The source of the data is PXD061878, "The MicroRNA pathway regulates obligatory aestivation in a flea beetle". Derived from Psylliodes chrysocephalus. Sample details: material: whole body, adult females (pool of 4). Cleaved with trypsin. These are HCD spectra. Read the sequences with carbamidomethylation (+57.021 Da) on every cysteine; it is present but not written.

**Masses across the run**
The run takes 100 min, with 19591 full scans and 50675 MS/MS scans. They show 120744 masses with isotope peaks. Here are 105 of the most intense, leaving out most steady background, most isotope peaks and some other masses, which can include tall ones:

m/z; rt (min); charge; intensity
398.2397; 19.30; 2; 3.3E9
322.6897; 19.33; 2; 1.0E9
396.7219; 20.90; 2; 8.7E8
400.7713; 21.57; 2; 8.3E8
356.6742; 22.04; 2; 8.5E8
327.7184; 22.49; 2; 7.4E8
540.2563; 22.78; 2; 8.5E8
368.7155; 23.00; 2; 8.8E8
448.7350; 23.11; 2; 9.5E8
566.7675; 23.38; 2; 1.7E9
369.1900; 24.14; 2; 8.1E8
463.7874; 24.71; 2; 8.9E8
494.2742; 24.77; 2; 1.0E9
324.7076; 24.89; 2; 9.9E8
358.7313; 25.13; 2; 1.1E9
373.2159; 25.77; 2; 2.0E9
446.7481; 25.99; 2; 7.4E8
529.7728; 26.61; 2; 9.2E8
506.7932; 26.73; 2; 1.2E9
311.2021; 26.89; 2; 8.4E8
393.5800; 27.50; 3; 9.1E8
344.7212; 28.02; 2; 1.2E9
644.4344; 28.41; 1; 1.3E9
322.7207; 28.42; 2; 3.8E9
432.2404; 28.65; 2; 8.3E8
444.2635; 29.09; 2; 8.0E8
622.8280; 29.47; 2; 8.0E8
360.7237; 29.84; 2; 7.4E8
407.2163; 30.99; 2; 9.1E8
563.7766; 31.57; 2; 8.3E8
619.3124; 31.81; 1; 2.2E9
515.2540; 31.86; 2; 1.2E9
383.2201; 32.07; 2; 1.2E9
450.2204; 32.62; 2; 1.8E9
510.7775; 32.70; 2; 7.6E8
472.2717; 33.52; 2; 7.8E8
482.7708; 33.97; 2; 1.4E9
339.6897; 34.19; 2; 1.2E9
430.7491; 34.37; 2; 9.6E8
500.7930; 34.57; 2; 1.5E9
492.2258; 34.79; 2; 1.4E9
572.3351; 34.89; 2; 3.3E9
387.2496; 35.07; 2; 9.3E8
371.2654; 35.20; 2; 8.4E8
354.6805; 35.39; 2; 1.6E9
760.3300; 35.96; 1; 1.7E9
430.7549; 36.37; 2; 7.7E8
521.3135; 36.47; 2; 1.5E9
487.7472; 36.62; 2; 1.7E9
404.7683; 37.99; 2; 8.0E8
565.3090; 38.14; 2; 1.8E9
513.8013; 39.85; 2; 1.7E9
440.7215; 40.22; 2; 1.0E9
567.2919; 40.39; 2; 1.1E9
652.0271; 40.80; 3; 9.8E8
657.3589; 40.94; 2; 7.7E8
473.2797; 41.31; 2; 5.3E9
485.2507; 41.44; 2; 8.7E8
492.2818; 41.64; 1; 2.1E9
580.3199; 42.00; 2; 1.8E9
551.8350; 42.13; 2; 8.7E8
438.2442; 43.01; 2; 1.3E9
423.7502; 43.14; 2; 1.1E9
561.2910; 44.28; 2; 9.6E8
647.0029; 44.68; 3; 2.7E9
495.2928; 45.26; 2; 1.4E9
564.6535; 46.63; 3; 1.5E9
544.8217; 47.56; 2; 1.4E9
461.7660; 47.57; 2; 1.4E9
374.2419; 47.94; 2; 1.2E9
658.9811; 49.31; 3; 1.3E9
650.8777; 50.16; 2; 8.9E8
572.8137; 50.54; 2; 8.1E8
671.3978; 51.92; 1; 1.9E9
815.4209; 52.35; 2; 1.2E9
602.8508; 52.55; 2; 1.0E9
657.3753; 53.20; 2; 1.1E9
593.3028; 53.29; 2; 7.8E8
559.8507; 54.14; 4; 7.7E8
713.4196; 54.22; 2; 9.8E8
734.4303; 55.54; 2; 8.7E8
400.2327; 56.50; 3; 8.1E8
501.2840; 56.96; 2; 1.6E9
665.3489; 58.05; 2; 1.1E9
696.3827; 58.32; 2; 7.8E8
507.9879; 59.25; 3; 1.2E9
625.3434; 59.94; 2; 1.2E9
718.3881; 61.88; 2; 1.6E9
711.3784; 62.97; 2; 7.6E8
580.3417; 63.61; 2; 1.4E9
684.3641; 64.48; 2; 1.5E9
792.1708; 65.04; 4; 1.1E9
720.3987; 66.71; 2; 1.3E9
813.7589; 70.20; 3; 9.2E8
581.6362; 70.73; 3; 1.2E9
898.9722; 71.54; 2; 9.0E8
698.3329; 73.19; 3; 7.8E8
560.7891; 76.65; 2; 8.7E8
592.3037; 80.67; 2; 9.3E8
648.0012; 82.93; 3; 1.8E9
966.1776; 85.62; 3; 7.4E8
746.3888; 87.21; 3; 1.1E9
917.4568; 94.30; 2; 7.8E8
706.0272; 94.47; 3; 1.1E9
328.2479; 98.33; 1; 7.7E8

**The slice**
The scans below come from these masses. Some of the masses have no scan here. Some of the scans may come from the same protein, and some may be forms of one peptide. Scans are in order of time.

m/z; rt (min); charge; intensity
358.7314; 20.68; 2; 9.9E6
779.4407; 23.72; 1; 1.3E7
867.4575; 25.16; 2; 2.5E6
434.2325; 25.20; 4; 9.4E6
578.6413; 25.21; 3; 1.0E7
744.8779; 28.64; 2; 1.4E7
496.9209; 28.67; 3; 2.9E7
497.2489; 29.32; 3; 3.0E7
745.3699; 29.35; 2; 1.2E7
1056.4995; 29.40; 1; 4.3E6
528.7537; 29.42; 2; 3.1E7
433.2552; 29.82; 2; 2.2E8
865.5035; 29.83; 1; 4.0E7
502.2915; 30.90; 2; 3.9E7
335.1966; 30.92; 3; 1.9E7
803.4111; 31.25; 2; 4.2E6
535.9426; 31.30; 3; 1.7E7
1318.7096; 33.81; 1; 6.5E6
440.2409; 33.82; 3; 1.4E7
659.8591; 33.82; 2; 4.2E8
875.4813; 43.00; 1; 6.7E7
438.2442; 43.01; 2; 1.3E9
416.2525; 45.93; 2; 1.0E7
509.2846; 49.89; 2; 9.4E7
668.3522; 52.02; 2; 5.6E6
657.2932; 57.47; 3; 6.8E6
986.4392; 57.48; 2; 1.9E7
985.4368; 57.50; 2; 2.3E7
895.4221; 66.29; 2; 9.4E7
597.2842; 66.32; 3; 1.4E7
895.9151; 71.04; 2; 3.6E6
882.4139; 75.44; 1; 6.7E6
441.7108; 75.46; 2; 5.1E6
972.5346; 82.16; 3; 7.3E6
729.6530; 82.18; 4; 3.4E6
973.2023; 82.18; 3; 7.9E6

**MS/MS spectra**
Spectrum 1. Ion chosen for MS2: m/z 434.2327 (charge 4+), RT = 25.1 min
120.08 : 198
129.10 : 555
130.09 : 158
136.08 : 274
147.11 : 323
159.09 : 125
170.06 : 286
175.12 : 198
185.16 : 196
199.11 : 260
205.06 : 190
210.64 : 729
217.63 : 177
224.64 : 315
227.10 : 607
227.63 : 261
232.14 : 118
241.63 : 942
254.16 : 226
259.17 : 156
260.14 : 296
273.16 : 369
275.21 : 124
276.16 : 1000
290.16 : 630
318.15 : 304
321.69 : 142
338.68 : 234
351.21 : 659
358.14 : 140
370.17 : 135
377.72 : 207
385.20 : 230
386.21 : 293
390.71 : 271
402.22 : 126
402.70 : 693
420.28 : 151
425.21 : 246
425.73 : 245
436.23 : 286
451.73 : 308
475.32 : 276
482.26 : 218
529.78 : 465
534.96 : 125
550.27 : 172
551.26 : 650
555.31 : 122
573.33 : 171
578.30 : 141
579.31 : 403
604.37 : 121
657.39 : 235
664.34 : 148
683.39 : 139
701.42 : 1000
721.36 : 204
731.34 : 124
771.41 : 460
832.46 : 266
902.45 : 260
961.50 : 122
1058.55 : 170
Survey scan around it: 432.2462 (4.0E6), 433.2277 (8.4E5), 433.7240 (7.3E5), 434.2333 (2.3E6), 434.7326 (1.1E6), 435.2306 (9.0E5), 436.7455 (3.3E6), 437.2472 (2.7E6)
Suggested sequence: MPRPPPPEMPESLKK - 99%
From: Phosphate carrier protein, mitochondrial (PSYICH_LOCUS10492, A0A9P0CVK1)
Marked peaks: {"y1": 147.11, "y2": 275.21, "y4": 475.32, "y5": 604.37, "y6": 701.42, "y6++": 351.21, "y7": 832.46, "y8": 961.50, "y9": 1058.55, "y9++": 529.78, "y10++": 578.30, "y14+++": 534.96, "b3": 385.20, "b4": 482.26, "b4++": 241.63, "b5": 579.31, "b5++": 290.16, "b6++": 338.68, "b8": 902.45, "b8++": 451.73, "y1-H2O": 129.10, "y1-NH3": 130.09, "internal PEM": 358.14, "internal PESLK": 555.31}

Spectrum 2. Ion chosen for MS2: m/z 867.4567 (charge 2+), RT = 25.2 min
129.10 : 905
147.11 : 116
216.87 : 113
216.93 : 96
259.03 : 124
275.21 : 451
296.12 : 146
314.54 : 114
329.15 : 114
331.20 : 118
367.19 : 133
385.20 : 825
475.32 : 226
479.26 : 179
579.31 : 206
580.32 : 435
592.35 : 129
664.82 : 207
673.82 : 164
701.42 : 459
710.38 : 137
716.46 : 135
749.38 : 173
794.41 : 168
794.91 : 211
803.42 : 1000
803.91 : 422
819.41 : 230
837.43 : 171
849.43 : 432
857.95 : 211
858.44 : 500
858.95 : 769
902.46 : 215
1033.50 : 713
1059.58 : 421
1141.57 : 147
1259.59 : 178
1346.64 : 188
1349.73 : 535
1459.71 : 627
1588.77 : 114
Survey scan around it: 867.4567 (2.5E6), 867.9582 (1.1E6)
Same neutral mass as scan 1, at another charge and at about the same time. The peaks in common include scan 1's b3, b5, b8, y1, y2, y4 and y6.
Suggested sequence: MPRPPPPEMPESLKK - 99%
From: Phosphate carrier protein, mitochondrial (PSYICH_LOCUS10492, A0A9P0CVK1)
Marked peaks: {"y1": 147.11, "y2": 275.21, "y4": 475.32, "y6": 701.42, "y12": 1349.73, "b3": 385.20, "b5": 579.31, "b8": 902.46, "b9": 1033.50, "b11": 1259.59, "b12": 1346.64, "b12++": 673.82, "b13": 1459.71, "b14++": 794.41, "y1-H2O": 129.10, "b3-H2O": 367.19, "b12-H2O++": 664.82, "parent-H2O++": 858.44, "parent-NH3++": 858.95, "b14++ M+1": 794.91}

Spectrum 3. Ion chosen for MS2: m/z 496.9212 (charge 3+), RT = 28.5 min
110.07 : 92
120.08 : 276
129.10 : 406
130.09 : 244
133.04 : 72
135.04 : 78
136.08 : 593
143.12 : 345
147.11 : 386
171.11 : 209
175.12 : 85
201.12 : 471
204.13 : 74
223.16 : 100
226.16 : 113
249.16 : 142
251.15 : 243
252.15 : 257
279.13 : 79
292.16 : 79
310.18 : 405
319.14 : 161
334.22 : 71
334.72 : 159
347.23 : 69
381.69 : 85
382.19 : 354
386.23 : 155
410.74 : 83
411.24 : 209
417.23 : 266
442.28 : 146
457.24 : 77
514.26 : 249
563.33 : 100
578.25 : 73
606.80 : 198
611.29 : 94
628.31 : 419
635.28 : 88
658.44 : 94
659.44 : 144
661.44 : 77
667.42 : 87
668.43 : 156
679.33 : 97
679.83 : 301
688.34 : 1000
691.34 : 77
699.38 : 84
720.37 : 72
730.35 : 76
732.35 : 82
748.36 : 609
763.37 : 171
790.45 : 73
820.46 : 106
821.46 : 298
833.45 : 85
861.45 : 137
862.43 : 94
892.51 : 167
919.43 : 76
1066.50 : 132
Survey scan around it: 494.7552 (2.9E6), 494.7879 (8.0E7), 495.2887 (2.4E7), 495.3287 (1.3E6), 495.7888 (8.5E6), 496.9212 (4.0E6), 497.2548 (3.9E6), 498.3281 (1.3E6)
Suggested sequence: IYREEGLNGFYK - 99%
From: Phosphate carrier protein, mitochondrial (PSYICH_LOCUS10492, A0A9P0CVK1)
Marked peaks: {"y1": 147.11, "y2": 310.18, "y3": 457.24, "y4": 514.26, "y5": 628.31, "y10++": 606.80, "y11++": 688.34, "b5": 691.34, "b6": 748.36, "b7": 861.45, "y1-H2O": 129.10, "y1-NH3": 130.09, "y2-H2O": 292.16, "y5-NH3": 611.29, "y11-H2O++": 679.33, "y11-NH3++": 679.83, "b6-H2O": 730.35, "a2": 249.16, "a6": 720.37, "a7": 833.45, "internal GL-CO": 143.12, "internal GL": 171.11, "internal NGF": 319.14, "internal YREE": 578.25, "immonium F": 120.08, "immonium Y": 136.08}

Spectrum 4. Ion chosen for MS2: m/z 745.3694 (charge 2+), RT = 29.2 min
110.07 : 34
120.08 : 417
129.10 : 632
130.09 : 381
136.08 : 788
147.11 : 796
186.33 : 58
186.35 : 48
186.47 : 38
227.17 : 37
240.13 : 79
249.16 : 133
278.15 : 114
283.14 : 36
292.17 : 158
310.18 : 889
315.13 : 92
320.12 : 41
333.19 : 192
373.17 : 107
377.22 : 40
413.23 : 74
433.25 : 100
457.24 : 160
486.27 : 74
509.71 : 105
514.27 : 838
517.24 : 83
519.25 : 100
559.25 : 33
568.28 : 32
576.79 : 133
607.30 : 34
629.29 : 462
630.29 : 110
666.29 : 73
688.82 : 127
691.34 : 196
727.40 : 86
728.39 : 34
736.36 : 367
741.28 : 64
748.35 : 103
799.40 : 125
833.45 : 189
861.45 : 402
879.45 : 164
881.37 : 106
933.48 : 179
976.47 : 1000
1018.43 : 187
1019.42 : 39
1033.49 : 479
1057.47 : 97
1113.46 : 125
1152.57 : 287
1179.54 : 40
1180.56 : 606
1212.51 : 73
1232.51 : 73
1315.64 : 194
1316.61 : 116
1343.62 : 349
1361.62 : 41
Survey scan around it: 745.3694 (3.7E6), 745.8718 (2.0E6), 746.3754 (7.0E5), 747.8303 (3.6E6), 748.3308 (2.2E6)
Relative to scan 3, the neutral mass is about 0.98 Da heavier. Shared peaks include that scan's b5, b6, b7, y1, y2, y3 and y4. Shifted by that mass, divided by the ion's charge: scan 3's y5 to 629.29, y10++ to 607.30.
Suggested sequence: IYREEGLN[Deamidated]GFYK - 99%
From: Phosphate carrier protein, mitochondrial (PSYICH_LOCUS10492, A0A9P0CVK1)
Marked peaks: {"y1": 147.11, "y2": 310.18, "y3": 457.24, "y4": 514.27, "y5": 629.29, "y7": 799.40, "y10++": 607.30, "b3": 433.25, "b5": 691.34, "b6": 748.35, "b7": 861.45, "b8": 976.47, "b9": 1033.49, "b9++": 517.24, "b10": 1180.56, "b11": 1343.62, "y1-H2O": 129.10, "y1-NH3": 130.09, "y2-H2O": 292.17, "a2": 249.16, "a7": 833.45, "a10": 1152.57, "parent-H2O++": 736.36, "internal N[Deamidated]GF": 320.12, "immonium F": 120.08, "immonium Y": 136.08}

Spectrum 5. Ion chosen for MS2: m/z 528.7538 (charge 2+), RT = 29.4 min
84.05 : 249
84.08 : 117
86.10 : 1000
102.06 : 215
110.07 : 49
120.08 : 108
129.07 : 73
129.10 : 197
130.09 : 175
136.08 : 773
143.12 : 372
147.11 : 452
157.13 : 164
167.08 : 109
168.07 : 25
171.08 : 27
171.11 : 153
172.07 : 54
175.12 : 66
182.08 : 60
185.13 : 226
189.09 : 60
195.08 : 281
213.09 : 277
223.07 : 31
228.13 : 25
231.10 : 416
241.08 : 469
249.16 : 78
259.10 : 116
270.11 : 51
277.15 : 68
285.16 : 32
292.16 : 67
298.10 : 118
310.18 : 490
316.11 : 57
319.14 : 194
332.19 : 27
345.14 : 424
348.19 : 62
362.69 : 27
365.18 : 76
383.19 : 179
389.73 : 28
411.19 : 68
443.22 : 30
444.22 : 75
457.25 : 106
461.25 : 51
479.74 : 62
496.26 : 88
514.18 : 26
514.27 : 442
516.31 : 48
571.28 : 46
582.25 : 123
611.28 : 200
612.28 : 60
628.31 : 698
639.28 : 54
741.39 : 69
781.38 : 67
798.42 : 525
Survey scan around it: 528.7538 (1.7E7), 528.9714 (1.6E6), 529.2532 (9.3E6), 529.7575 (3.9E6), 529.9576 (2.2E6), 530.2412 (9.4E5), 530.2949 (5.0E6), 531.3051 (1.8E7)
Against scan 3, the neutral mass is about 432.25 Da lighter. Recurring here: scan 3's y1, y2, y3, y4 and y5. Moved by the same mass: scan 3's b5 to 259.10 (b2 here), b6 to 316.11 (b3 here).
Suggested sequence: EEGLNGFYK - 99%
From: Phosphate carrier protein, mitochondrial (PSYICH_LOCUS10492, A0A9P0CVK1)
Marked peaks: {"y1": 147.11, "y2": 310.18, "y3": 457.25, "y4": 514.27, "y5": 628.31, "y6": 741.39, "y7": 798.42, "b2": 259.10, "b3": 316.11, "y1-H2O": 129.10, "y1-NH3": 130.09, "y2-H2O": 292.16, "y4-H2O": 496.26, "y5-NH3": 611.28, "y6-NH3++": 362.69, "y7-NH3": 781.38, "b2-H2O": 241.08, "b3-H2O": 298.10, "b4-H2O": 411.19, "b6-H2O": 582.25, "a1": 102.06, "a2": 231.10, "internal GL-CO": 143.12, "internal GL": 171.11, "internal NG": 172.07, "internal LN": 228.13, "internal GLN": 285.16, "internal NGF": 319.14, "immonium E-H2O": 84.05, "immonium K-NH3": 84.08, "immonium L/I": 86.10, "immonium F": 120.08, "immonium Y": 136.08}

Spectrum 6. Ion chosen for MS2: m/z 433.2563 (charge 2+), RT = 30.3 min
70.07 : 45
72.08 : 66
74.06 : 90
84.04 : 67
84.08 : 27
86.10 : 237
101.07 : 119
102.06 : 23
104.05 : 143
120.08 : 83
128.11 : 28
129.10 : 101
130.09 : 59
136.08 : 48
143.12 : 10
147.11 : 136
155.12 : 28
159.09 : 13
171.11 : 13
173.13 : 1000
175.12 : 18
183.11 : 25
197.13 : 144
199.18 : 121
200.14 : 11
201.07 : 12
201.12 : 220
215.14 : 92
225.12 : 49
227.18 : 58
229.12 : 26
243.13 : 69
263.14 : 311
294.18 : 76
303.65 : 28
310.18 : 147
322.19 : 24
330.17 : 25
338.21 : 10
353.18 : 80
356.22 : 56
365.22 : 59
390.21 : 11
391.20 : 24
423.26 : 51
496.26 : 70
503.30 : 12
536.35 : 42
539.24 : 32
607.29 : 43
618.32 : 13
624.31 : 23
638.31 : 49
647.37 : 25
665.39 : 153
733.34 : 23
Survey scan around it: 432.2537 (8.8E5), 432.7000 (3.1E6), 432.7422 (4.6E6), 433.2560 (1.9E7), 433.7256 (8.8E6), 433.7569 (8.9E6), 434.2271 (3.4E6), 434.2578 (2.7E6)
Suggested sequence: TVELLYK - 99%
From: Phosphate carrier protein, mitochondrial (PSYICH_LOCUS10492, A0A9P0CVK1)
Marked peaks: {"y1": 147.11, "y2": 310.18, "y3": 423.26, "y4": 536.35, "y5": 665.39, "b2": 201.12, "b3": 330.17, "y1-H2O": 129.10, "y1-NH3": 130.09, "y5-H2O": 647.37, "b2-H2O": 183.11, "a1": 74.06, "a2": 173.13, "internal LL-CO": 199.18, "internal EL-CO": 215.14, "internal EL-H2O": 225.12, "internal LL": 227.18, "internal VE": 229.12, "internal EL": 243.13, "internal ELL-H2O": 338.21, "internal ELL": 356.22, "immonium V": 72.08, "immonium E-H2O": 84.04, "immonium K-NH3": 84.08, "immonium L/I": 86.10, "immonium E": 102.06, "immonium Y": 136.08}

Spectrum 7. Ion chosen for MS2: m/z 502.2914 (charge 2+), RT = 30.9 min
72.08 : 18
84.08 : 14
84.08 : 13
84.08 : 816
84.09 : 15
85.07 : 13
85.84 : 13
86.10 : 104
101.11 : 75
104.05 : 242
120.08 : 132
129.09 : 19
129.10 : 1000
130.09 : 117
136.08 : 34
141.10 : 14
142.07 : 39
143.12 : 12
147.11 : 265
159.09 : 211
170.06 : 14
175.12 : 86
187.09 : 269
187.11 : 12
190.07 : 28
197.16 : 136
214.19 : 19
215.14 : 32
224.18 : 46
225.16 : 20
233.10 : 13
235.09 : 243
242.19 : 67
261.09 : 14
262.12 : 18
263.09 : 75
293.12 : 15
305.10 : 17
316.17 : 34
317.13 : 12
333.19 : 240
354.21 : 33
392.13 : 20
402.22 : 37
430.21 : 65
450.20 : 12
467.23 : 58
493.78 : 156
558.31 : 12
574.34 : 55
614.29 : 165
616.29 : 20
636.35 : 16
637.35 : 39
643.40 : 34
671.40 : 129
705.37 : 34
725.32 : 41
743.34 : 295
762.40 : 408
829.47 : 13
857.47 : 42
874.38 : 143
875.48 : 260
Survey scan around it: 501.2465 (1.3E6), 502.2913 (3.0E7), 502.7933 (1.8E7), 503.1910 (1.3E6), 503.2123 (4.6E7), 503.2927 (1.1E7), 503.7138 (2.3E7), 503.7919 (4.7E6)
Suggested sequence: KLGMAGLWK - 99%
From: Phosphate carrier protein, mitochondrial (PSYICH_LOCUS10492, A0A9P0CVK1)
Marked peaks: {"y1": 147.11, "y2": 333.19, "y5": 574.34, "y6": 705.37, "y7": 762.40, "y8": 875.48, "b2": 242.19, "b6": 558.31, "b7": 671.40, "b8": 857.47, "y1-H2O": 129.10, "y1-NH3": 130.09, "y2-NH3": 316.17, "b2-H2O": 224.18, "b2-NH3": 225.16, "a1": 101.11, "a2": 214.19, "a7": 643.40, "a8": 829.47, "parent-NH3++": 493.78, "internal GMAG": 317.13, "immonium K-NH3": 84.08, "immonium L/I": 86.10, "immonium M": 104.05, "immonium W": 159.09}
Apparently also in the isolation window: MMEFYER, charge 2, m/z 503.21; its peaks: y1 175.12, b2 263.09, b3 392.13, y3 467.23, y4 614.29, y5 743.34, y6 874.38

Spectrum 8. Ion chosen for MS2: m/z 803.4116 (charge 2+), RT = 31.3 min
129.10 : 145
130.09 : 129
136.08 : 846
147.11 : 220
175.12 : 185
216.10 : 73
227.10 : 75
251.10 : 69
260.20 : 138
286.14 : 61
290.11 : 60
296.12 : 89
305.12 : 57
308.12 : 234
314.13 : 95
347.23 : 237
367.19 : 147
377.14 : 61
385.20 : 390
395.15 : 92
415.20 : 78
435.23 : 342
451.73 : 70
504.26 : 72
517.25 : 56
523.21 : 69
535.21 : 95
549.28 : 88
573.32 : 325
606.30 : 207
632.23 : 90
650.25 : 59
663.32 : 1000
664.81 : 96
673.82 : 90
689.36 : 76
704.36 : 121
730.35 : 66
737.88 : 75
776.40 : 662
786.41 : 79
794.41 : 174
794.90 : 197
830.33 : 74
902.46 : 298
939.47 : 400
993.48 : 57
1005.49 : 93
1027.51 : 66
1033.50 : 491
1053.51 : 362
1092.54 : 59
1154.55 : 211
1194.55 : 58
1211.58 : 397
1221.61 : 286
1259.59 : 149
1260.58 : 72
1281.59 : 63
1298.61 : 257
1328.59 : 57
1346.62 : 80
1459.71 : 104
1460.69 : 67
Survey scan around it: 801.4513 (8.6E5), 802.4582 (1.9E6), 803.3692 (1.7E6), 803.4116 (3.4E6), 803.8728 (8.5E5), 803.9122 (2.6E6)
Compared with scan 2, the neutral mass is about 128.09 Da lighter. The peaks in common include scan 2's b3, b8, b9, b11, b12, b12++, b13 and y1. Moved by the same mass, divided by the ion's charge: scan 2's b14++ to 730.35 (b13++ here), y4 to 347.23 (y3 here), y6 to 573.32 (y5 here).
Suggested sequence: MPRPPPPEMPESLK - 99%
From: Phosphate carrier protein, mitochondrial (PSYICH_LOCUS10492, A0A9P0CVK1)
Marked peaks: {"y1": 147.11, "y2": 260.20, "y3": 347.23, "y5": 573.32, "y6": 704.36, "y9": 1027.51, "y11": 1221.61, "y12++": 689.36, "y13++": 737.88, "b3": 385.20, "b8": 902.46, "b8++": 451.73, "b9": 1033.50, "b9++": 517.25, "b11": 1259.59, "b12": 1346.62, "b12++": 673.82, "b13": 1459.71, "b13++": 730.35, "y1-H2O": 129.10, "y1-NH3": 130.09, "b3-H2O": 367.19, "b12-H2O++": 664.81, "parent-H2O++": 794.41, "parent-NH3++": 794.90, "internal PES-H2O": 296.12, "internal PES": 314.13}

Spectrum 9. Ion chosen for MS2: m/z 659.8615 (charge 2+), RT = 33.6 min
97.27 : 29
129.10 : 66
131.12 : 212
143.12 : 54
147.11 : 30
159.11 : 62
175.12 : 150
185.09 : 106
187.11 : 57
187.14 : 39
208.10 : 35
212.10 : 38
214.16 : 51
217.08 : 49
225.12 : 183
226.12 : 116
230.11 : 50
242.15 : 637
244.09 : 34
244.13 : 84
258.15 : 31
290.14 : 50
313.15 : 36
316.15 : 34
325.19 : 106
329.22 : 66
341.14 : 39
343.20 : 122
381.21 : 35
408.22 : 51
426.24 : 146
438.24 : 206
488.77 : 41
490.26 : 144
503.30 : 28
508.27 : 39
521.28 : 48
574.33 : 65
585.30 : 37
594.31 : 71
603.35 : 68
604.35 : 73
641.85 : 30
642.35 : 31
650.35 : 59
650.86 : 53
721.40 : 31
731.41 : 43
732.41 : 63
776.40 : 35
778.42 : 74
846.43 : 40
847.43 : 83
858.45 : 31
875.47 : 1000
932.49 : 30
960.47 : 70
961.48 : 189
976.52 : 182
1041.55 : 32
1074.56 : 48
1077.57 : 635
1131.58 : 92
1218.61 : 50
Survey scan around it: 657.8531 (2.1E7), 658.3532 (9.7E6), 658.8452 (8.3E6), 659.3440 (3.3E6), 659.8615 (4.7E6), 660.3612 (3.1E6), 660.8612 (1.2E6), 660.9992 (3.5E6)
Suggested sequence: IQTTPGFANTLR - 99%
From: Phosphate carrier protein, mitochondrial (PSYICH_LOCUS10492, A0A9P0CVK1)
Marked peaks: {"y1": 175.12, "y4": 503.30, "y5": 574.33, "y6": 721.40, "y7": 778.42, "y8": 875.47, "y8++": 438.24, "y9": 976.52, "y9++": 488.77, "y10": 1077.57, "b2": 242.15, "b3": 343.20, "y8-NH3": 858.45, "y11-H2O++": 594.31, "b2-NH3": 225.12, "b3-H2O": 325.19, "b4-H2O": 426.24, "a2": 214.16, "parent-H2O++": 650.86, "internal QT-H2O": 212.10, "internal QT": 230.11}

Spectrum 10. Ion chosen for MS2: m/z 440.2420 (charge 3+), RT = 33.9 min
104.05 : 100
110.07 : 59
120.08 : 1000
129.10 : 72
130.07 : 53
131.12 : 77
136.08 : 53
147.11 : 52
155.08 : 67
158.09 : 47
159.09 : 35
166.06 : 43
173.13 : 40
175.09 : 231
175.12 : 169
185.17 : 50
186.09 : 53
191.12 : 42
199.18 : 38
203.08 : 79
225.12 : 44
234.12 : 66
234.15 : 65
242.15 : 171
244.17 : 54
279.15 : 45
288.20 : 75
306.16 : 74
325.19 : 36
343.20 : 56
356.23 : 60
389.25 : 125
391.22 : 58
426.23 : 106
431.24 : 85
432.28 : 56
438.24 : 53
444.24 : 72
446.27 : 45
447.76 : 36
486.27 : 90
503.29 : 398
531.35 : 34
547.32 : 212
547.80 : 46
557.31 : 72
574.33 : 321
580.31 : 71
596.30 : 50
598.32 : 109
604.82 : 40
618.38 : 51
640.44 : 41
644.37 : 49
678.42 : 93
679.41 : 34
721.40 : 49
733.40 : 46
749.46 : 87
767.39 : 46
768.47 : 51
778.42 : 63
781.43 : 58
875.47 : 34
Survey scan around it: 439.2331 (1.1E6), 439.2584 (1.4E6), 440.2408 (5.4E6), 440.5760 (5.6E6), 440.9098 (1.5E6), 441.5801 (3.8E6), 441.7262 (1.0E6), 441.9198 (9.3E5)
Same neutral mass as scan 9, at another charge and at about the same time. Recurring here: that scan's b3, y1, y4, y5, y6, y7, y8 and y8++.
Suggested sequence: IQTTPGFANTLR - 99%
From: Phosphate carrier protein, mitochondrial (PSYICH_LOCUS10492, A0A9P0CVK1)
Marked peaks: {"y1": 175.12, "y2": 288.20, "y3": 389.25, "y4": 503.29, "y5": 574.33, "y6": 721.40, "y7": 778.42, "y8": 875.47, "y8++": 438.24, "b2": 242.15, "b3": 343.20, "b4": 444.24, "b6": 598.32, "y1-NH3": 158.09, "y4-NH3": 486.27, "y5-NH3": 557.31, "y5-NH3++": 279.15, "b2-NH3": 225.12, "b3-H2O": 325.19, "b4-H2O": 426.23, "b6-H2O": 580.31, "internal PG": 155.08, "internal AN": 186.09, "immonium F": 120.08}
Apparently also in the isolation window: MAFVVVSK, charge 2, m/z 440.75; its peaks: y1 147.11, b2 203.08, y2 234.15, y4 432.28, y5 531.35, y6 678.42, y7 749.46

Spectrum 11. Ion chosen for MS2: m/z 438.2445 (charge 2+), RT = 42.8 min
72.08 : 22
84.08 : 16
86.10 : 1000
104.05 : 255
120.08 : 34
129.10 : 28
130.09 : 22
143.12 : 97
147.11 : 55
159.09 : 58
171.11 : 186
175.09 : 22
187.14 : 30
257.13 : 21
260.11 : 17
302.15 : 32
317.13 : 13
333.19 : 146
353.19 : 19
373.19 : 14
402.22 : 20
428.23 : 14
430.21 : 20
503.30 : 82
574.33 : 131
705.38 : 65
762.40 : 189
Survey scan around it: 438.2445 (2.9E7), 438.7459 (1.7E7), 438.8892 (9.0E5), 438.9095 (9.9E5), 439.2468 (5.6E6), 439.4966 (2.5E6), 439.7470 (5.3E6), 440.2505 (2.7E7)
Compared with scan 7, this peptide measures about 128.09 Da lighter. Shared peaks include that scan's y1, y2, y5, y6 and y7. Shifted by that mass: scan 7's b6 to 430.21 (b5 here).
Suggested sequence: LGMAGLWK - 99%
From: Phosphate carrier protein, mitochondrial (PSYICH_LOCUS10492, A0A9P0CVK1)
Marked peaks: {"y1": 147.11, "y2": 333.19, "y4": 503.30, "y5": 574.33, "y6": 705.38, "y6++": 353.19, "y7": 762.40, "b2": 171.11, "b3": 302.15, "b4": 373.19, "b5": 430.21, "y1-H2O": 129.10, "y1-NH3": 130.09, "a2": 143.12, "a5": 402.22, "internal GMA": 260.11, "internal GMAG": 317.13, "internal AGLW": 428.23, "immonium K-NH3": 84.08, "immonium L/I": 86.10, "immonium M": 104.05, "immonium W": 159.09}

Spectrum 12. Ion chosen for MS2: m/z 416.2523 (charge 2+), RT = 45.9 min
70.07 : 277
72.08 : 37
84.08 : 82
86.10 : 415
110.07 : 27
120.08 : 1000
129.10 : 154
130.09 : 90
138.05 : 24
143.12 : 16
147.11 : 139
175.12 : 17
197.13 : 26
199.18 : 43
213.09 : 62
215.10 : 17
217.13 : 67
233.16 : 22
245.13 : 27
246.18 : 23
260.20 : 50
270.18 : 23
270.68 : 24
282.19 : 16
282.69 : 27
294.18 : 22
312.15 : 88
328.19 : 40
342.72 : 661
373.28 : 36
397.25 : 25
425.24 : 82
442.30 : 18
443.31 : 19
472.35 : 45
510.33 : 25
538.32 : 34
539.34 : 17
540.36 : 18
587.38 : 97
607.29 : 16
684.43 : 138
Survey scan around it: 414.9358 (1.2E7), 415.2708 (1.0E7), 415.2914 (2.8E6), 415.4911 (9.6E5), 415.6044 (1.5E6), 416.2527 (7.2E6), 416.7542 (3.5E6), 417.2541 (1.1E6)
Suggested sequence: FPDVLLK - 99%
From: Probable arginine--tRNA ligase, cytoplasmic (PSYICH_LOCUS12745, A0A9P0D8P0)
Marked peaks: {"y1": 147.11, "y2": 260.20, "y3": 373.28, "y4": 472.35, "y5": 587.38, "y6": 684.43, "y6++": 342.72, "b2": 245.13, "y1-H2O": 129.10, "y1-NH3": 130.09, "a2": 217.13, "internal PD": 213.09, "internal DV": 215.10, "internal PDV": 312.15, "internal DVL": 328.19, "internal PDVL": 425.24, "internal PDVLL": 538.32, "immonium P": 70.07, "immonium V": 72.08, "immonium K-NH3": 84.08, "immonium L/I": 86.10, "immonium F": 120.08}

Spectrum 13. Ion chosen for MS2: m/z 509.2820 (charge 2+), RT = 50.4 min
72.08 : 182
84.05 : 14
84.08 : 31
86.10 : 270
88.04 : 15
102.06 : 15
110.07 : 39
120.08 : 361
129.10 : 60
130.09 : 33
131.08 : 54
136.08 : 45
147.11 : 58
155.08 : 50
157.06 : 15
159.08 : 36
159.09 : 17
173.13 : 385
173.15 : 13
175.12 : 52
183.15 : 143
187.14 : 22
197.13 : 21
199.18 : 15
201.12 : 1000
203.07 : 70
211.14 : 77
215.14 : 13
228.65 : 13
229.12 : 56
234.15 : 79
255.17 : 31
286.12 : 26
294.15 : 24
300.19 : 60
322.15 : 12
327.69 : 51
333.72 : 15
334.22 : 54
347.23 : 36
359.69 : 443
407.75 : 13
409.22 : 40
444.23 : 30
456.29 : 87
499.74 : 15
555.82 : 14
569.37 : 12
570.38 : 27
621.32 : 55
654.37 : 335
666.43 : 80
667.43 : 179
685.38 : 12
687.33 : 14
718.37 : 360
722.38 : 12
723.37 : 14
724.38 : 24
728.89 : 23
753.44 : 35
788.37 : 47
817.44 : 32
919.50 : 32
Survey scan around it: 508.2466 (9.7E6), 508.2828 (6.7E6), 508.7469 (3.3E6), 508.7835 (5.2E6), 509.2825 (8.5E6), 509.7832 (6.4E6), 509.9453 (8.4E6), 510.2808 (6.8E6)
Suggested sequence: SLVPLWM[Oxidation]R - 95%
From: Phosphate carrier protein, mitochondrial (PSYICH_LOCUS10492, A0A9P0CVK1)
Marked peaks: {"y1": 175.12, "y2": 322.15, "y4": 621.32, "y5": 718.37, "y5++": 359.69, "y6": 817.44, "y6++": 409.22, "b2": 201.12, "b3": 300.19, "y3-CH4SO": 444.23, "y5-CH4SO": 654.37, "y5-CH4SO++": 327.69, "y6-CH4SO": 753.44, "a2": 173.13, "internal PL-CO": 183.15, "internal VP": 197.13, "internal PL": 211.14, "immonium V": 72.08, "immonium L/I": 86.10, "immonium W": 159.09}

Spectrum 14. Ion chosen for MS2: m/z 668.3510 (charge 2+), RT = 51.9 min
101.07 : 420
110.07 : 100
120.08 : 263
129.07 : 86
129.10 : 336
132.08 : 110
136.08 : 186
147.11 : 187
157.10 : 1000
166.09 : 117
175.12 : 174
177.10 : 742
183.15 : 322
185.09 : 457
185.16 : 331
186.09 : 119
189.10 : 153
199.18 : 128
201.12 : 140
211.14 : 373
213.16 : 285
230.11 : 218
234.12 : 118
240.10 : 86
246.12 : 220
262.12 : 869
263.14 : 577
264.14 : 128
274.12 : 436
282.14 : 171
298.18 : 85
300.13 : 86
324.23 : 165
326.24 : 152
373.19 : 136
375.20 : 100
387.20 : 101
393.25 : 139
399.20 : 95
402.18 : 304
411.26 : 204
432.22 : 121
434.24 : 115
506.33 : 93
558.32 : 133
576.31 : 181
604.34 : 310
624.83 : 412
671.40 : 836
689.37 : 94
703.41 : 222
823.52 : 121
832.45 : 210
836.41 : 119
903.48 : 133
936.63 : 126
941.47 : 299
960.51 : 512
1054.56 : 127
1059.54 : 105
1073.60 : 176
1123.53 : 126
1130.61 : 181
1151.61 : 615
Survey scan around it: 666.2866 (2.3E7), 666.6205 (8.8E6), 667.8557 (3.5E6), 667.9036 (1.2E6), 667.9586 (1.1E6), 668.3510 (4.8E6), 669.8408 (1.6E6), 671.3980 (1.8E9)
Suggested sequence: SPPIGDLQAFYK - 90%
From: Probable arginine--tRNA ligase, cytoplasmic (PSYICH_LOCUS12745, A0A9P0D8P0)
Marked peaks: {"y1": 147.11, "y8": 941.47, "y9": 1054.56, "y10": 1151.61, "y10++": 576.31, "y11++": 624.83, "b2": 185.09, "b3": 282.14, "y1-H2O": 129.10, "b5-H2O": 434.24, "a2": 157.10, "immonium Q": 101.07, "immonium F": 120.08, "immonium Y": 136.08}

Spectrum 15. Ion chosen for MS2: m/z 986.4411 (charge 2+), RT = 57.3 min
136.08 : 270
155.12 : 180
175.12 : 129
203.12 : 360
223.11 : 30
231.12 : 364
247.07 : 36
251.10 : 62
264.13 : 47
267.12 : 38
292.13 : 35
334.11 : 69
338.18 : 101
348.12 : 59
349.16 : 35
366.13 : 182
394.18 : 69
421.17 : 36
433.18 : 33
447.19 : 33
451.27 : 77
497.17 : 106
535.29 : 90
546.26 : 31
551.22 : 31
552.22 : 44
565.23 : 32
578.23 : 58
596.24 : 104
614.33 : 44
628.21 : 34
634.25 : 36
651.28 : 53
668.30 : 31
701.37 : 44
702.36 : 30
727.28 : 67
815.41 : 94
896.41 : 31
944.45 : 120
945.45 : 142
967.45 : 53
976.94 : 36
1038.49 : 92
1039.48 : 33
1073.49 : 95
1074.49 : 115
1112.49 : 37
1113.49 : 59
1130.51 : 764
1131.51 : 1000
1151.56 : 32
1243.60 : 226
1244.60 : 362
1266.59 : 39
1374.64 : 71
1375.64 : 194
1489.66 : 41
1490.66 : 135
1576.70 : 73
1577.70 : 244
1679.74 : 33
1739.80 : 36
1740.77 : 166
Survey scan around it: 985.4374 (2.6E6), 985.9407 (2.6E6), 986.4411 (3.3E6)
Suggested sequence: VMYSDMIGEENSYLYR with an M+2 precursor - 99%
From: Phosphate carrier protein, mitochondrial (PSYICH_LOCUS10492, A0A9P0CVK1)
Marked peaks: {"y1": 175.12, "y2": 338.18, "y3": 451.27, "y4": 614.33, "y6": 815.41, "y7": 944.45, "y8": 1073.49, "y9": 1130.51, "y10": 1243.60, "y11": 1374.64, "y12": 1489.66, "y13": 1576.70, "b2": 231.12, "b3": 394.18, "b5": 596.24, "b6": 727.28, "y9-H2O": 1112.49, "y9-NH3": 1113.49, "b5-H2O": 578.23, "a2": 203.12, "internal YS-CO": 223.11, "internal DM": 247.07, "internal YS": 251.10, "internal SDM": 334.11, "internal YSD-H2O": 348.12, "internal YSD": 366.13, "internal SDMI": 447.19, "internal MYSD": 497.17, "immonium Y": 136.08, "y7 M+1": 945.45, "y8 M+1": 1074.49, "y9 M+1": 1131.51, "y10 M+1": 1244.60, "y11 M+1": 1375.64, "y12 M+1": 1490.66, "y13 M+1": 1577.70}

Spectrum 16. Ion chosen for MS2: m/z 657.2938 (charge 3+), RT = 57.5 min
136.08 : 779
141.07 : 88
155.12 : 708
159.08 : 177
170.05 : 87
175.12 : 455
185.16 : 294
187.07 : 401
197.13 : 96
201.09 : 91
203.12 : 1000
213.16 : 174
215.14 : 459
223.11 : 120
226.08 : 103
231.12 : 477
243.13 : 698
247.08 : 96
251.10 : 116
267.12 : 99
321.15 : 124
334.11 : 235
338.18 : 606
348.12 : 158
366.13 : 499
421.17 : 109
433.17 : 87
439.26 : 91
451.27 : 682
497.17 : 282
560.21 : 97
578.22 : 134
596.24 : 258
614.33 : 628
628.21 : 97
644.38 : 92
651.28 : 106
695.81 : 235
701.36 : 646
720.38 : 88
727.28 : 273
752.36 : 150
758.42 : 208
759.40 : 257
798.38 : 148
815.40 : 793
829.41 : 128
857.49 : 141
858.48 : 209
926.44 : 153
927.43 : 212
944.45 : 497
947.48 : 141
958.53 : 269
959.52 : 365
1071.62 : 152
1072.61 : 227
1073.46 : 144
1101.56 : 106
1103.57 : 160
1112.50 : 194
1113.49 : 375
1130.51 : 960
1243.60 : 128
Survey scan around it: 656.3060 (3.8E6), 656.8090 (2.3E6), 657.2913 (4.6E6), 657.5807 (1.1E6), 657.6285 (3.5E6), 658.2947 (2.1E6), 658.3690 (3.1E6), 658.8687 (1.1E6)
Suggested sequence: VMYSDMIGEENSYLYR - 99%
From: Phosphate carrier protein, mitochondrial (PSYICH_LOCUS10492, A0A9P0CVK1)
Marked peaks: {"y1": 175.12, "y2": 338.18, "y3": 451.27, "y4": 614.33, "y5": 701.36, "y6": 815.40, "y7": 944.45, "y9": 1130.51, "y10": 1243.60, "b2": 231.12, "b5": 596.24, "b6": 727.28, "y2-NH3": 321.15, "y6-NH3": 798.38, "y7-H2O": 926.44, "y7-NH3": 927.43, "y9-H2O": 1112.50, "y9-NH3": 1113.49, "b5-H2O": 578.22, "a2": 203.12, "internal GE-CO": 159.08, "internal GE": 187.07, "internal YS-CO": 223.11, "internal DM": 247.08, "internal YS": 251.10, "internal SDM": 334.11, "internal YSD-H2O": 348.12, "internal YSD": 366.13, "internal MYSD": 497.17, "immonium Y": 136.08}

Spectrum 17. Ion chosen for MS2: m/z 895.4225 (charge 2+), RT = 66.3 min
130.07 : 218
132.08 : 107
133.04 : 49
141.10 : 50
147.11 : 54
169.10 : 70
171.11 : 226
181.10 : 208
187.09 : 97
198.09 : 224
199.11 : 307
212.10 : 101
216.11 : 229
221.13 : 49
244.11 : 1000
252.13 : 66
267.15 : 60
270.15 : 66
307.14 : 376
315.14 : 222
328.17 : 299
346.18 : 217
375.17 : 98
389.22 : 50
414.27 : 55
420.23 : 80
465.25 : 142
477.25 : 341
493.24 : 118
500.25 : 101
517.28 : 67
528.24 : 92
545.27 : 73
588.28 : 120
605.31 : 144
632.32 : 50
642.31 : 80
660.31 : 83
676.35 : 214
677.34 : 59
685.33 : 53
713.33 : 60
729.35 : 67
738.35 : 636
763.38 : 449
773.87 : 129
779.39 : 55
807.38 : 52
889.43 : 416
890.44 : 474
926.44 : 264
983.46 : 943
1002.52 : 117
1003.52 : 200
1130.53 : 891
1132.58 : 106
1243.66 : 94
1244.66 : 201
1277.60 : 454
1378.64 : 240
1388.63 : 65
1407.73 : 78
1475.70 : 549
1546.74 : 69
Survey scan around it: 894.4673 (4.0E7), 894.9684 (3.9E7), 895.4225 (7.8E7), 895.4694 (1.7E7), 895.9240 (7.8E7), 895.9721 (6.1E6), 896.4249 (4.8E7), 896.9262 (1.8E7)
Suggested sequence: GWAPTFFGYSAQGLCK - 99%
From: Phosphate carrier protein, mitochondrial (PSYICH_LOCUS10492, A0A9P0CVK1)
Marked peaks: {"y1": 147.11, "y2": 307.14, "y3": 420.23, "y4": 477.25, "y5": 605.31, "y6": 676.35, "y7": 763.38, "y8": 926.44, "y9": 983.46, "y10": 1130.53, "y11": 1277.60, "y12": 1378.64, "y13": 1475.70, "y13++": 738.35, "y14": 1546.74, "y14++": 773.87, "b2": 244.11, "b3": 315.14, "b6": 660.31, "b7": 807.38, "y5-NH3": 588.28, "y13-H2O++": 729.35, "a2": 216.11, "a6": 632.32, "a7": 779.39, "internal AP-CO": 141.10, "internal AP": 169.10, "internal GL": 171.11, "internal PT-H2O": 181.10, "internal PT": 199.11, "internal PTF-H2O": 328.17, "internal PTF": 346.18, "internal PTFF": 493.24, "internal PTFFGY": 713.33, "immonium C(cam)": 133.04}

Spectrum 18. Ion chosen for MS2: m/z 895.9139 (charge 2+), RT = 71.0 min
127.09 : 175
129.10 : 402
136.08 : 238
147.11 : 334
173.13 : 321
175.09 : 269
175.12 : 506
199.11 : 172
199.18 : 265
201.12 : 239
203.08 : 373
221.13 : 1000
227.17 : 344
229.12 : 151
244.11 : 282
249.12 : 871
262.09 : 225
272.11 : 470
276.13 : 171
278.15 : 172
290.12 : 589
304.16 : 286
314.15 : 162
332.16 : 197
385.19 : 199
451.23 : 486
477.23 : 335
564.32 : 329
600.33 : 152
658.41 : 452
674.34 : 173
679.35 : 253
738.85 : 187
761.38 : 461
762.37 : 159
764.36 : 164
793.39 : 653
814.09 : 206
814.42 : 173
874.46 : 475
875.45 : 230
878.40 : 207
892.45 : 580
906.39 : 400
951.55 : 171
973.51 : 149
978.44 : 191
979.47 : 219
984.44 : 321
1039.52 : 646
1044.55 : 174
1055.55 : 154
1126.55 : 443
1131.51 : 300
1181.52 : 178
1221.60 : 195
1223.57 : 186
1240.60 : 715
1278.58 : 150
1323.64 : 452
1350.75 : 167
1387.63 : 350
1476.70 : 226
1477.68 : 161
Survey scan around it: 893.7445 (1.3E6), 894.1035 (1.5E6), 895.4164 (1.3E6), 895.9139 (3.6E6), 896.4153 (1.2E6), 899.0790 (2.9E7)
Relative to scan 17, this peptide measures about 0.98 Da heavier. Recurring here: that scan's b2 and y1. Shifted by that mass: that scan's y7 to 764.36, y9 to 984.44, y10 to 1131.51, y11 to 1278.58, y13 to 1476.70.
Suggested sequence: GWAPTFFGYSAQ[Deamidated]GLCK - 85%
From: Phosphate carrier protein, mitochondrial (PSYICH_LOCUS10492, A0A9P0CVK1)
Marked peaks: {"y1": 147.11, "y7": 764.36, "y9": 984.44, "y10": 1131.51, "y11": 1278.58, "y13": 1476.70, "y13++": 738.85, "b2": 244.11, "y1-H2O": 129.10, "y2-NH3": 290.12, "immonium Y": 136.08}

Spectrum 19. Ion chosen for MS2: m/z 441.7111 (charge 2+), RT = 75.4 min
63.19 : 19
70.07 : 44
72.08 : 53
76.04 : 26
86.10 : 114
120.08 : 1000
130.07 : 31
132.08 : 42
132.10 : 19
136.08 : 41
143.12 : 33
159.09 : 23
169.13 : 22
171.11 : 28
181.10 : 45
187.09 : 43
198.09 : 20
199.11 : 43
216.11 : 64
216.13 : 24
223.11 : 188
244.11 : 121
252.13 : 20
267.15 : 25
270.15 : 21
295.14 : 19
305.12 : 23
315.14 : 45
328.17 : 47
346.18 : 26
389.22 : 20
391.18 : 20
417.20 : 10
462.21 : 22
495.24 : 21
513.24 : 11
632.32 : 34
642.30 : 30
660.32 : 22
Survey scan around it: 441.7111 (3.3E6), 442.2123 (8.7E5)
Against scan 17, this peptide measures about 907.42 Da lighter. Shared peaks include that scan's b2, b3 and b6. Shifted by that mass: scan 17's y9 to 76.04 (y1 here), y10 to 223.11 (y2 here).
Suggested sequence: GWAPTFFG - 98%
From: Phosphate carrier protein, mitochondrial (PSYICH_LOCUS10492, A0A9P0CVK1)
Marked peaks: {"y1": 76.04, "y2": 223.11, "b2": 244.11, "b3": 315.14, "b5": 513.24, "b6": 660.32, "b5-H2O": 495.24, "b6-H2O": 642.30, "a2": 216.11, "a6": 632.32, "internal PT-CO": 171.11, "internal PT-H2O": 181.10, "internal PT": 199.11, "internal APT-H2O": 252.13, "internal FF-CO": 267.15, "internal APT": 270.15, "internal FF": 295.14, "internal PTF-H2O": 328.17, "internal PTF": 346.18, "immonium P": 70.07, "immonium F": 120.08, "immonium W": 159.09}

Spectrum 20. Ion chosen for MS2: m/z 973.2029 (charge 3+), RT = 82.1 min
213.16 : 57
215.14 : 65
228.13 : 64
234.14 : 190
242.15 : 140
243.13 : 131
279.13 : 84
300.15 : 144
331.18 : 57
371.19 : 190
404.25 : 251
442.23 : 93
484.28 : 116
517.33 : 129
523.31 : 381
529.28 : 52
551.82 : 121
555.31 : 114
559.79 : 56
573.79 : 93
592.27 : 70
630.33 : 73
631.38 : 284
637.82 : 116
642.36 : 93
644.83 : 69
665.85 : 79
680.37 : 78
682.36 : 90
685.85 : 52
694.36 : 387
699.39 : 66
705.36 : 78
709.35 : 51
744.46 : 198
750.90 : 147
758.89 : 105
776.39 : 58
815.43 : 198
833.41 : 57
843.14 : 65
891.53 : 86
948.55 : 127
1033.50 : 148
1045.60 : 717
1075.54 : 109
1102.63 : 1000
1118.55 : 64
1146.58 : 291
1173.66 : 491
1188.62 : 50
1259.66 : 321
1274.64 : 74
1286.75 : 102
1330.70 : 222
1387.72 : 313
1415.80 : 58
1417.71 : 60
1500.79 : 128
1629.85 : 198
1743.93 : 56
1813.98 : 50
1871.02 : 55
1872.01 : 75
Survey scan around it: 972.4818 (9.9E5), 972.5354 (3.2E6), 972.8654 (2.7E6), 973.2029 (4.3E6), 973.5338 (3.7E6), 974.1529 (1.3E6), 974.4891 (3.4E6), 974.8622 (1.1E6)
Suggested sequence: IVDNLPDHEIIAGLEIAGPGFINIGLSK with an M+2 precursor - 99%
From: Probable arginine--tRNA ligase, cytoplasmic (PSYICH_LOCUS12745, A0A9P0D8P0)
Marked peaks: {"y2": 234.14, "y4": 404.25, "y5": 517.33, "y6": 631.38, "y7": 744.46, "y8": 891.53, "y9": 948.55, "y10": 1045.60, "y10++": 523.31, "y11": 1102.63, "y11++": 551.82, "y12": 1173.66, "y13": 1286.75, "y14": 1415.80, "b2": 213.16, "b4": 442.23, "b5": 555.31, "b9": 1033.50, "b10": 1146.58, "b10++": 573.79, "b11": 1259.66, "b11++": 630.33, "b12": 1330.70, "b12++": 665.85, "b13": 1387.72, "b13++": 694.36, "b14": 1500.79, "b14++": 750.90, "b15": 1629.85, "b15++": 815.43, "b17": 1813.98, "b13-NH3++": 685.85, "internal EI-CO": 215.14, "internal NL": 228.13, "internal IAG": 242.15, "internal EI": 243.13, "internal GLE": 300.15, "internal AGLE": 371.19, "internal PGFIN": 529.28, "internal PDHEI": 592.27, "internal PGFINI": 642.36, "internal PDHEII": 705.36}

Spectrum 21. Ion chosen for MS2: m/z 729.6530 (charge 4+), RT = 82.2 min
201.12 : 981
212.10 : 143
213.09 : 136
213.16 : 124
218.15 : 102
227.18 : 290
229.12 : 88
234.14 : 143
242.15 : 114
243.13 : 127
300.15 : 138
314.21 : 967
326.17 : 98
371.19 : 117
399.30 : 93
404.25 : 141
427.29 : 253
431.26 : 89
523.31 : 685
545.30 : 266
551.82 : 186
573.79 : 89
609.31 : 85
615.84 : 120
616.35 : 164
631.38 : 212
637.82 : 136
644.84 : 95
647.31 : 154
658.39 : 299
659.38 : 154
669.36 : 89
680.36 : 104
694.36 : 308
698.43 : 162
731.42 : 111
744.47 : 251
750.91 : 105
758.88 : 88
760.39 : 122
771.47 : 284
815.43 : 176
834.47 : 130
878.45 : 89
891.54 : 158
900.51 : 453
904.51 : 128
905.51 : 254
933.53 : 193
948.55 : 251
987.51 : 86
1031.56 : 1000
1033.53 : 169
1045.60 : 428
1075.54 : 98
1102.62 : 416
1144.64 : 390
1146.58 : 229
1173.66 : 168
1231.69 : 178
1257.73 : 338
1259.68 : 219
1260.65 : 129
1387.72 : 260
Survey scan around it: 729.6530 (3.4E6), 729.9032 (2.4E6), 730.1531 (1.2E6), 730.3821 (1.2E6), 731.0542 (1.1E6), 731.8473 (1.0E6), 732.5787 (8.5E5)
Suggested sequence: IVDNLPDHEIIAGLEIAGPGFINIGLSK - 99%
From: Probable arginine--tRNA ligase, cytoplasmic (PSYICH_LOCUS12745, A0A9P0D8P0)
Marked peaks: {"y2": 234.14, "y4": 404.25, "y6": 631.38, "y7": 744.47, "y8": 891.54, "y9": 948.55, "y10": 1045.60, "y10++": 523.31, "y11": 1102.62, "y11++": 551.82, "y12": 1173.66, "b2": 213.16, "b10": 1146.58, "b10++": 573.79, "b11": 1259.68, "b13": 1387.72, "b13++": 694.36, "b14++": 750.91, "b15++": 815.43, "y19-NH3++": 933.53, "internal GPG": 212.10, "internal IAG": 242.15, "internal GLE": 300.15, "internal LPD": 326.17, "internal AGLE": 371.19}

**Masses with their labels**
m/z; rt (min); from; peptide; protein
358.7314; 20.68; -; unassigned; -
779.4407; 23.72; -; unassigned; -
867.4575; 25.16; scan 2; MPRPPPPEMPESLKK; Phosphate carrier protein, mitochondrial (A0A9P0CVK1)
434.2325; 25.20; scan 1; MPRPPPPEMPESLKK; Phosphate carrier protein, mitochondrial (A0A9P0CVK1)
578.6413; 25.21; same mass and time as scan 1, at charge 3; MPRPPPPEMPESLKK; Phosphate carrier protein, mitochondrial (A0A9P0CVK1)
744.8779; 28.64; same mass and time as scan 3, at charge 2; IYREEGLNGFYK; Phosphate carrier protein, mitochondrial (A0A9P0CVK1)
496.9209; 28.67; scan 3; IYREEGLNGFYK; Phosphate carrier protein, mitochondrial (A0A9P0CVK1)
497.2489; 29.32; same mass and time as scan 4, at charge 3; IYREEGLN[Deamidated]GFYK; Phosphate carrier protein, mitochondrial (A0A9P0CVK1)
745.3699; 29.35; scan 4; IYREEGLN[Deamidated]GFYK; Phosphate carrier protein, mitochondrial (A0A9P0CVK1)
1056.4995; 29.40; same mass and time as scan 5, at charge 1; EEGLNGFYK; Phosphate carrier protein, mitochondrial (A0A9P0CVK1)
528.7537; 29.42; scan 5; EEGLNGFYK; Phosphate carrier protein, mitochondrial (A0A9P0CVK1)
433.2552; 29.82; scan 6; TVELLYK; Phosphate carrier protein, mitochondrial (A0A9P0CVK1)
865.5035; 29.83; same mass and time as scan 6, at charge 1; TVELLYK; Phosphate carrier protein, mitochondrial (A0A9P0CVK1)
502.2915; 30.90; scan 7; KLGMAGLWK; Phosphate carrier protein, mitochondrial (A0A9P0CVK1)
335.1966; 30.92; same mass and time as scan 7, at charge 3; KLGMAGLWK; Phosphate carrier protein, mitochondrial (A0A9P0CVK1)
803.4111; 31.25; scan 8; MPRPPPPEMPESLK; Phosphate carrier protein, mitochondrial (A0A9P0CVK1)
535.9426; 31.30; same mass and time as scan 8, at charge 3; MPRPPPPEMPESLK; Phosphate carrier protein, mitochondrial (A0A9P0CVK1)
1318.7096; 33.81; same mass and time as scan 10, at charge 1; IQTTPGFANTLR; Phosphate carrier protein, mitochondrial (A0A9P0CVK1)
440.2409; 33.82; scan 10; IQTTPGFANTLR; Phosphate carrier protein, mitochondrial (A0A9P0CVK1)
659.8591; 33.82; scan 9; IQTTPGFANTLR; Phosphate carrier protein, mitochondrial (A0A9P0CVK1)
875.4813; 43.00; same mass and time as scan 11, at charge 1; LGMAGLWK; Phosphate carrier protein, mitochondrial (A0A9P0CVK1)
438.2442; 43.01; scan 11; LGMAGLWK; Phosphate carrier protein, mitochondrial (A0A9P0CVK1)
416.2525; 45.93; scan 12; FPDVLLK; Probable arginine--tRNA ligase, cytoplasmic (A0A9P0D8P0)
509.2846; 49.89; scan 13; SLVPLWM[Oxidation]R; Phosphate carrier protein, mitochondrial (A0A9P0CVK1)
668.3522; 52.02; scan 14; SPPIGDLQAFYK; Probable arginine--tRNA ligase, cytoplasmic (A0A9P0D8P0)
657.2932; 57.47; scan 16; VMYSDMIGEENSYLYR; Phosphate carrier protein, mitochondrial (A0A9P0CVK1)
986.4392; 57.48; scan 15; VMYSDMIGEENSYLYR with an M+2 precursor; Phosphate carrier protein, mitochondrial (A0A9P0CVK1)
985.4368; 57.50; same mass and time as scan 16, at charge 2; VMYSDMIGEENSYLYR; Phosphate carrier protein, mitochondrial (A0A9P0CVK1)
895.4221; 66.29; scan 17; GWAPTFFGYSAQGLCK; Phosphate carrier protein, mitochondrial (A0A9P0CVK1)
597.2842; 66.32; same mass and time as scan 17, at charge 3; GWAPTFFGYSAQGLCK; Phosphate carrier protein, mitochondrial (A0A9P0CVK1)
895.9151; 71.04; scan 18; GWAPTFFGYSAQ[Deamidated]GLCK; Phosphate carrier protein, mitochondrial (A0A9P0CVK1)
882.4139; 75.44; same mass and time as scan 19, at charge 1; GWAPTFFG; Phosphate carrier protein, mitochondrial (A0A9P0CVK1)
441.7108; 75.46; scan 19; GWAPTFFG; Phosphate carrier protein, mitochondrial (A0A9P0CVK1)
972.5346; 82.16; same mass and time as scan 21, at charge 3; IVDNLPDHEIIAGLEIAGPGFINIGLSK; Probable arginine--tRNA ligase, cytoplasmic (A0A9P0D8P0)
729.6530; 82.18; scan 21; IVDNLPDHEIIAGLEIAGPGFINIGLSK; Probable arginine--tRNA ligase, cytoplasmic (A0A9P0D8P0)
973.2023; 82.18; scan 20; IVDNLPDHEIIAGLEIAGPGFINIGLSK with an M+2 precursor; Probable arginine--tRNA ligase, cytoplasmic (A0A9P0D8P0)

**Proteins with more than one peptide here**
- Scans 1, 2, 3, 4, 5, 6, 7, 8, 9, 10, 11, 13, 15, 16, 17, 18 and 19: 12 peptides of Phosphate carrier protein, mitochondrial (PSYICH_LOCUS10492, A0A9P0CVK1). These scans cover residues 118-133, 142-157, 186-197, 203-222, 237-243, 301-309 and 338-352 of its 358 residues.
- Scans 12, 14, 20 and 21: 3 peptides of Probable arginine--tRNA ligase, cytoplasmic (PSYICH_LOCUS12745, A0A9P0D8P0). These scans cover residues 151-178, 273-284 and 590-596 of its 668 residues.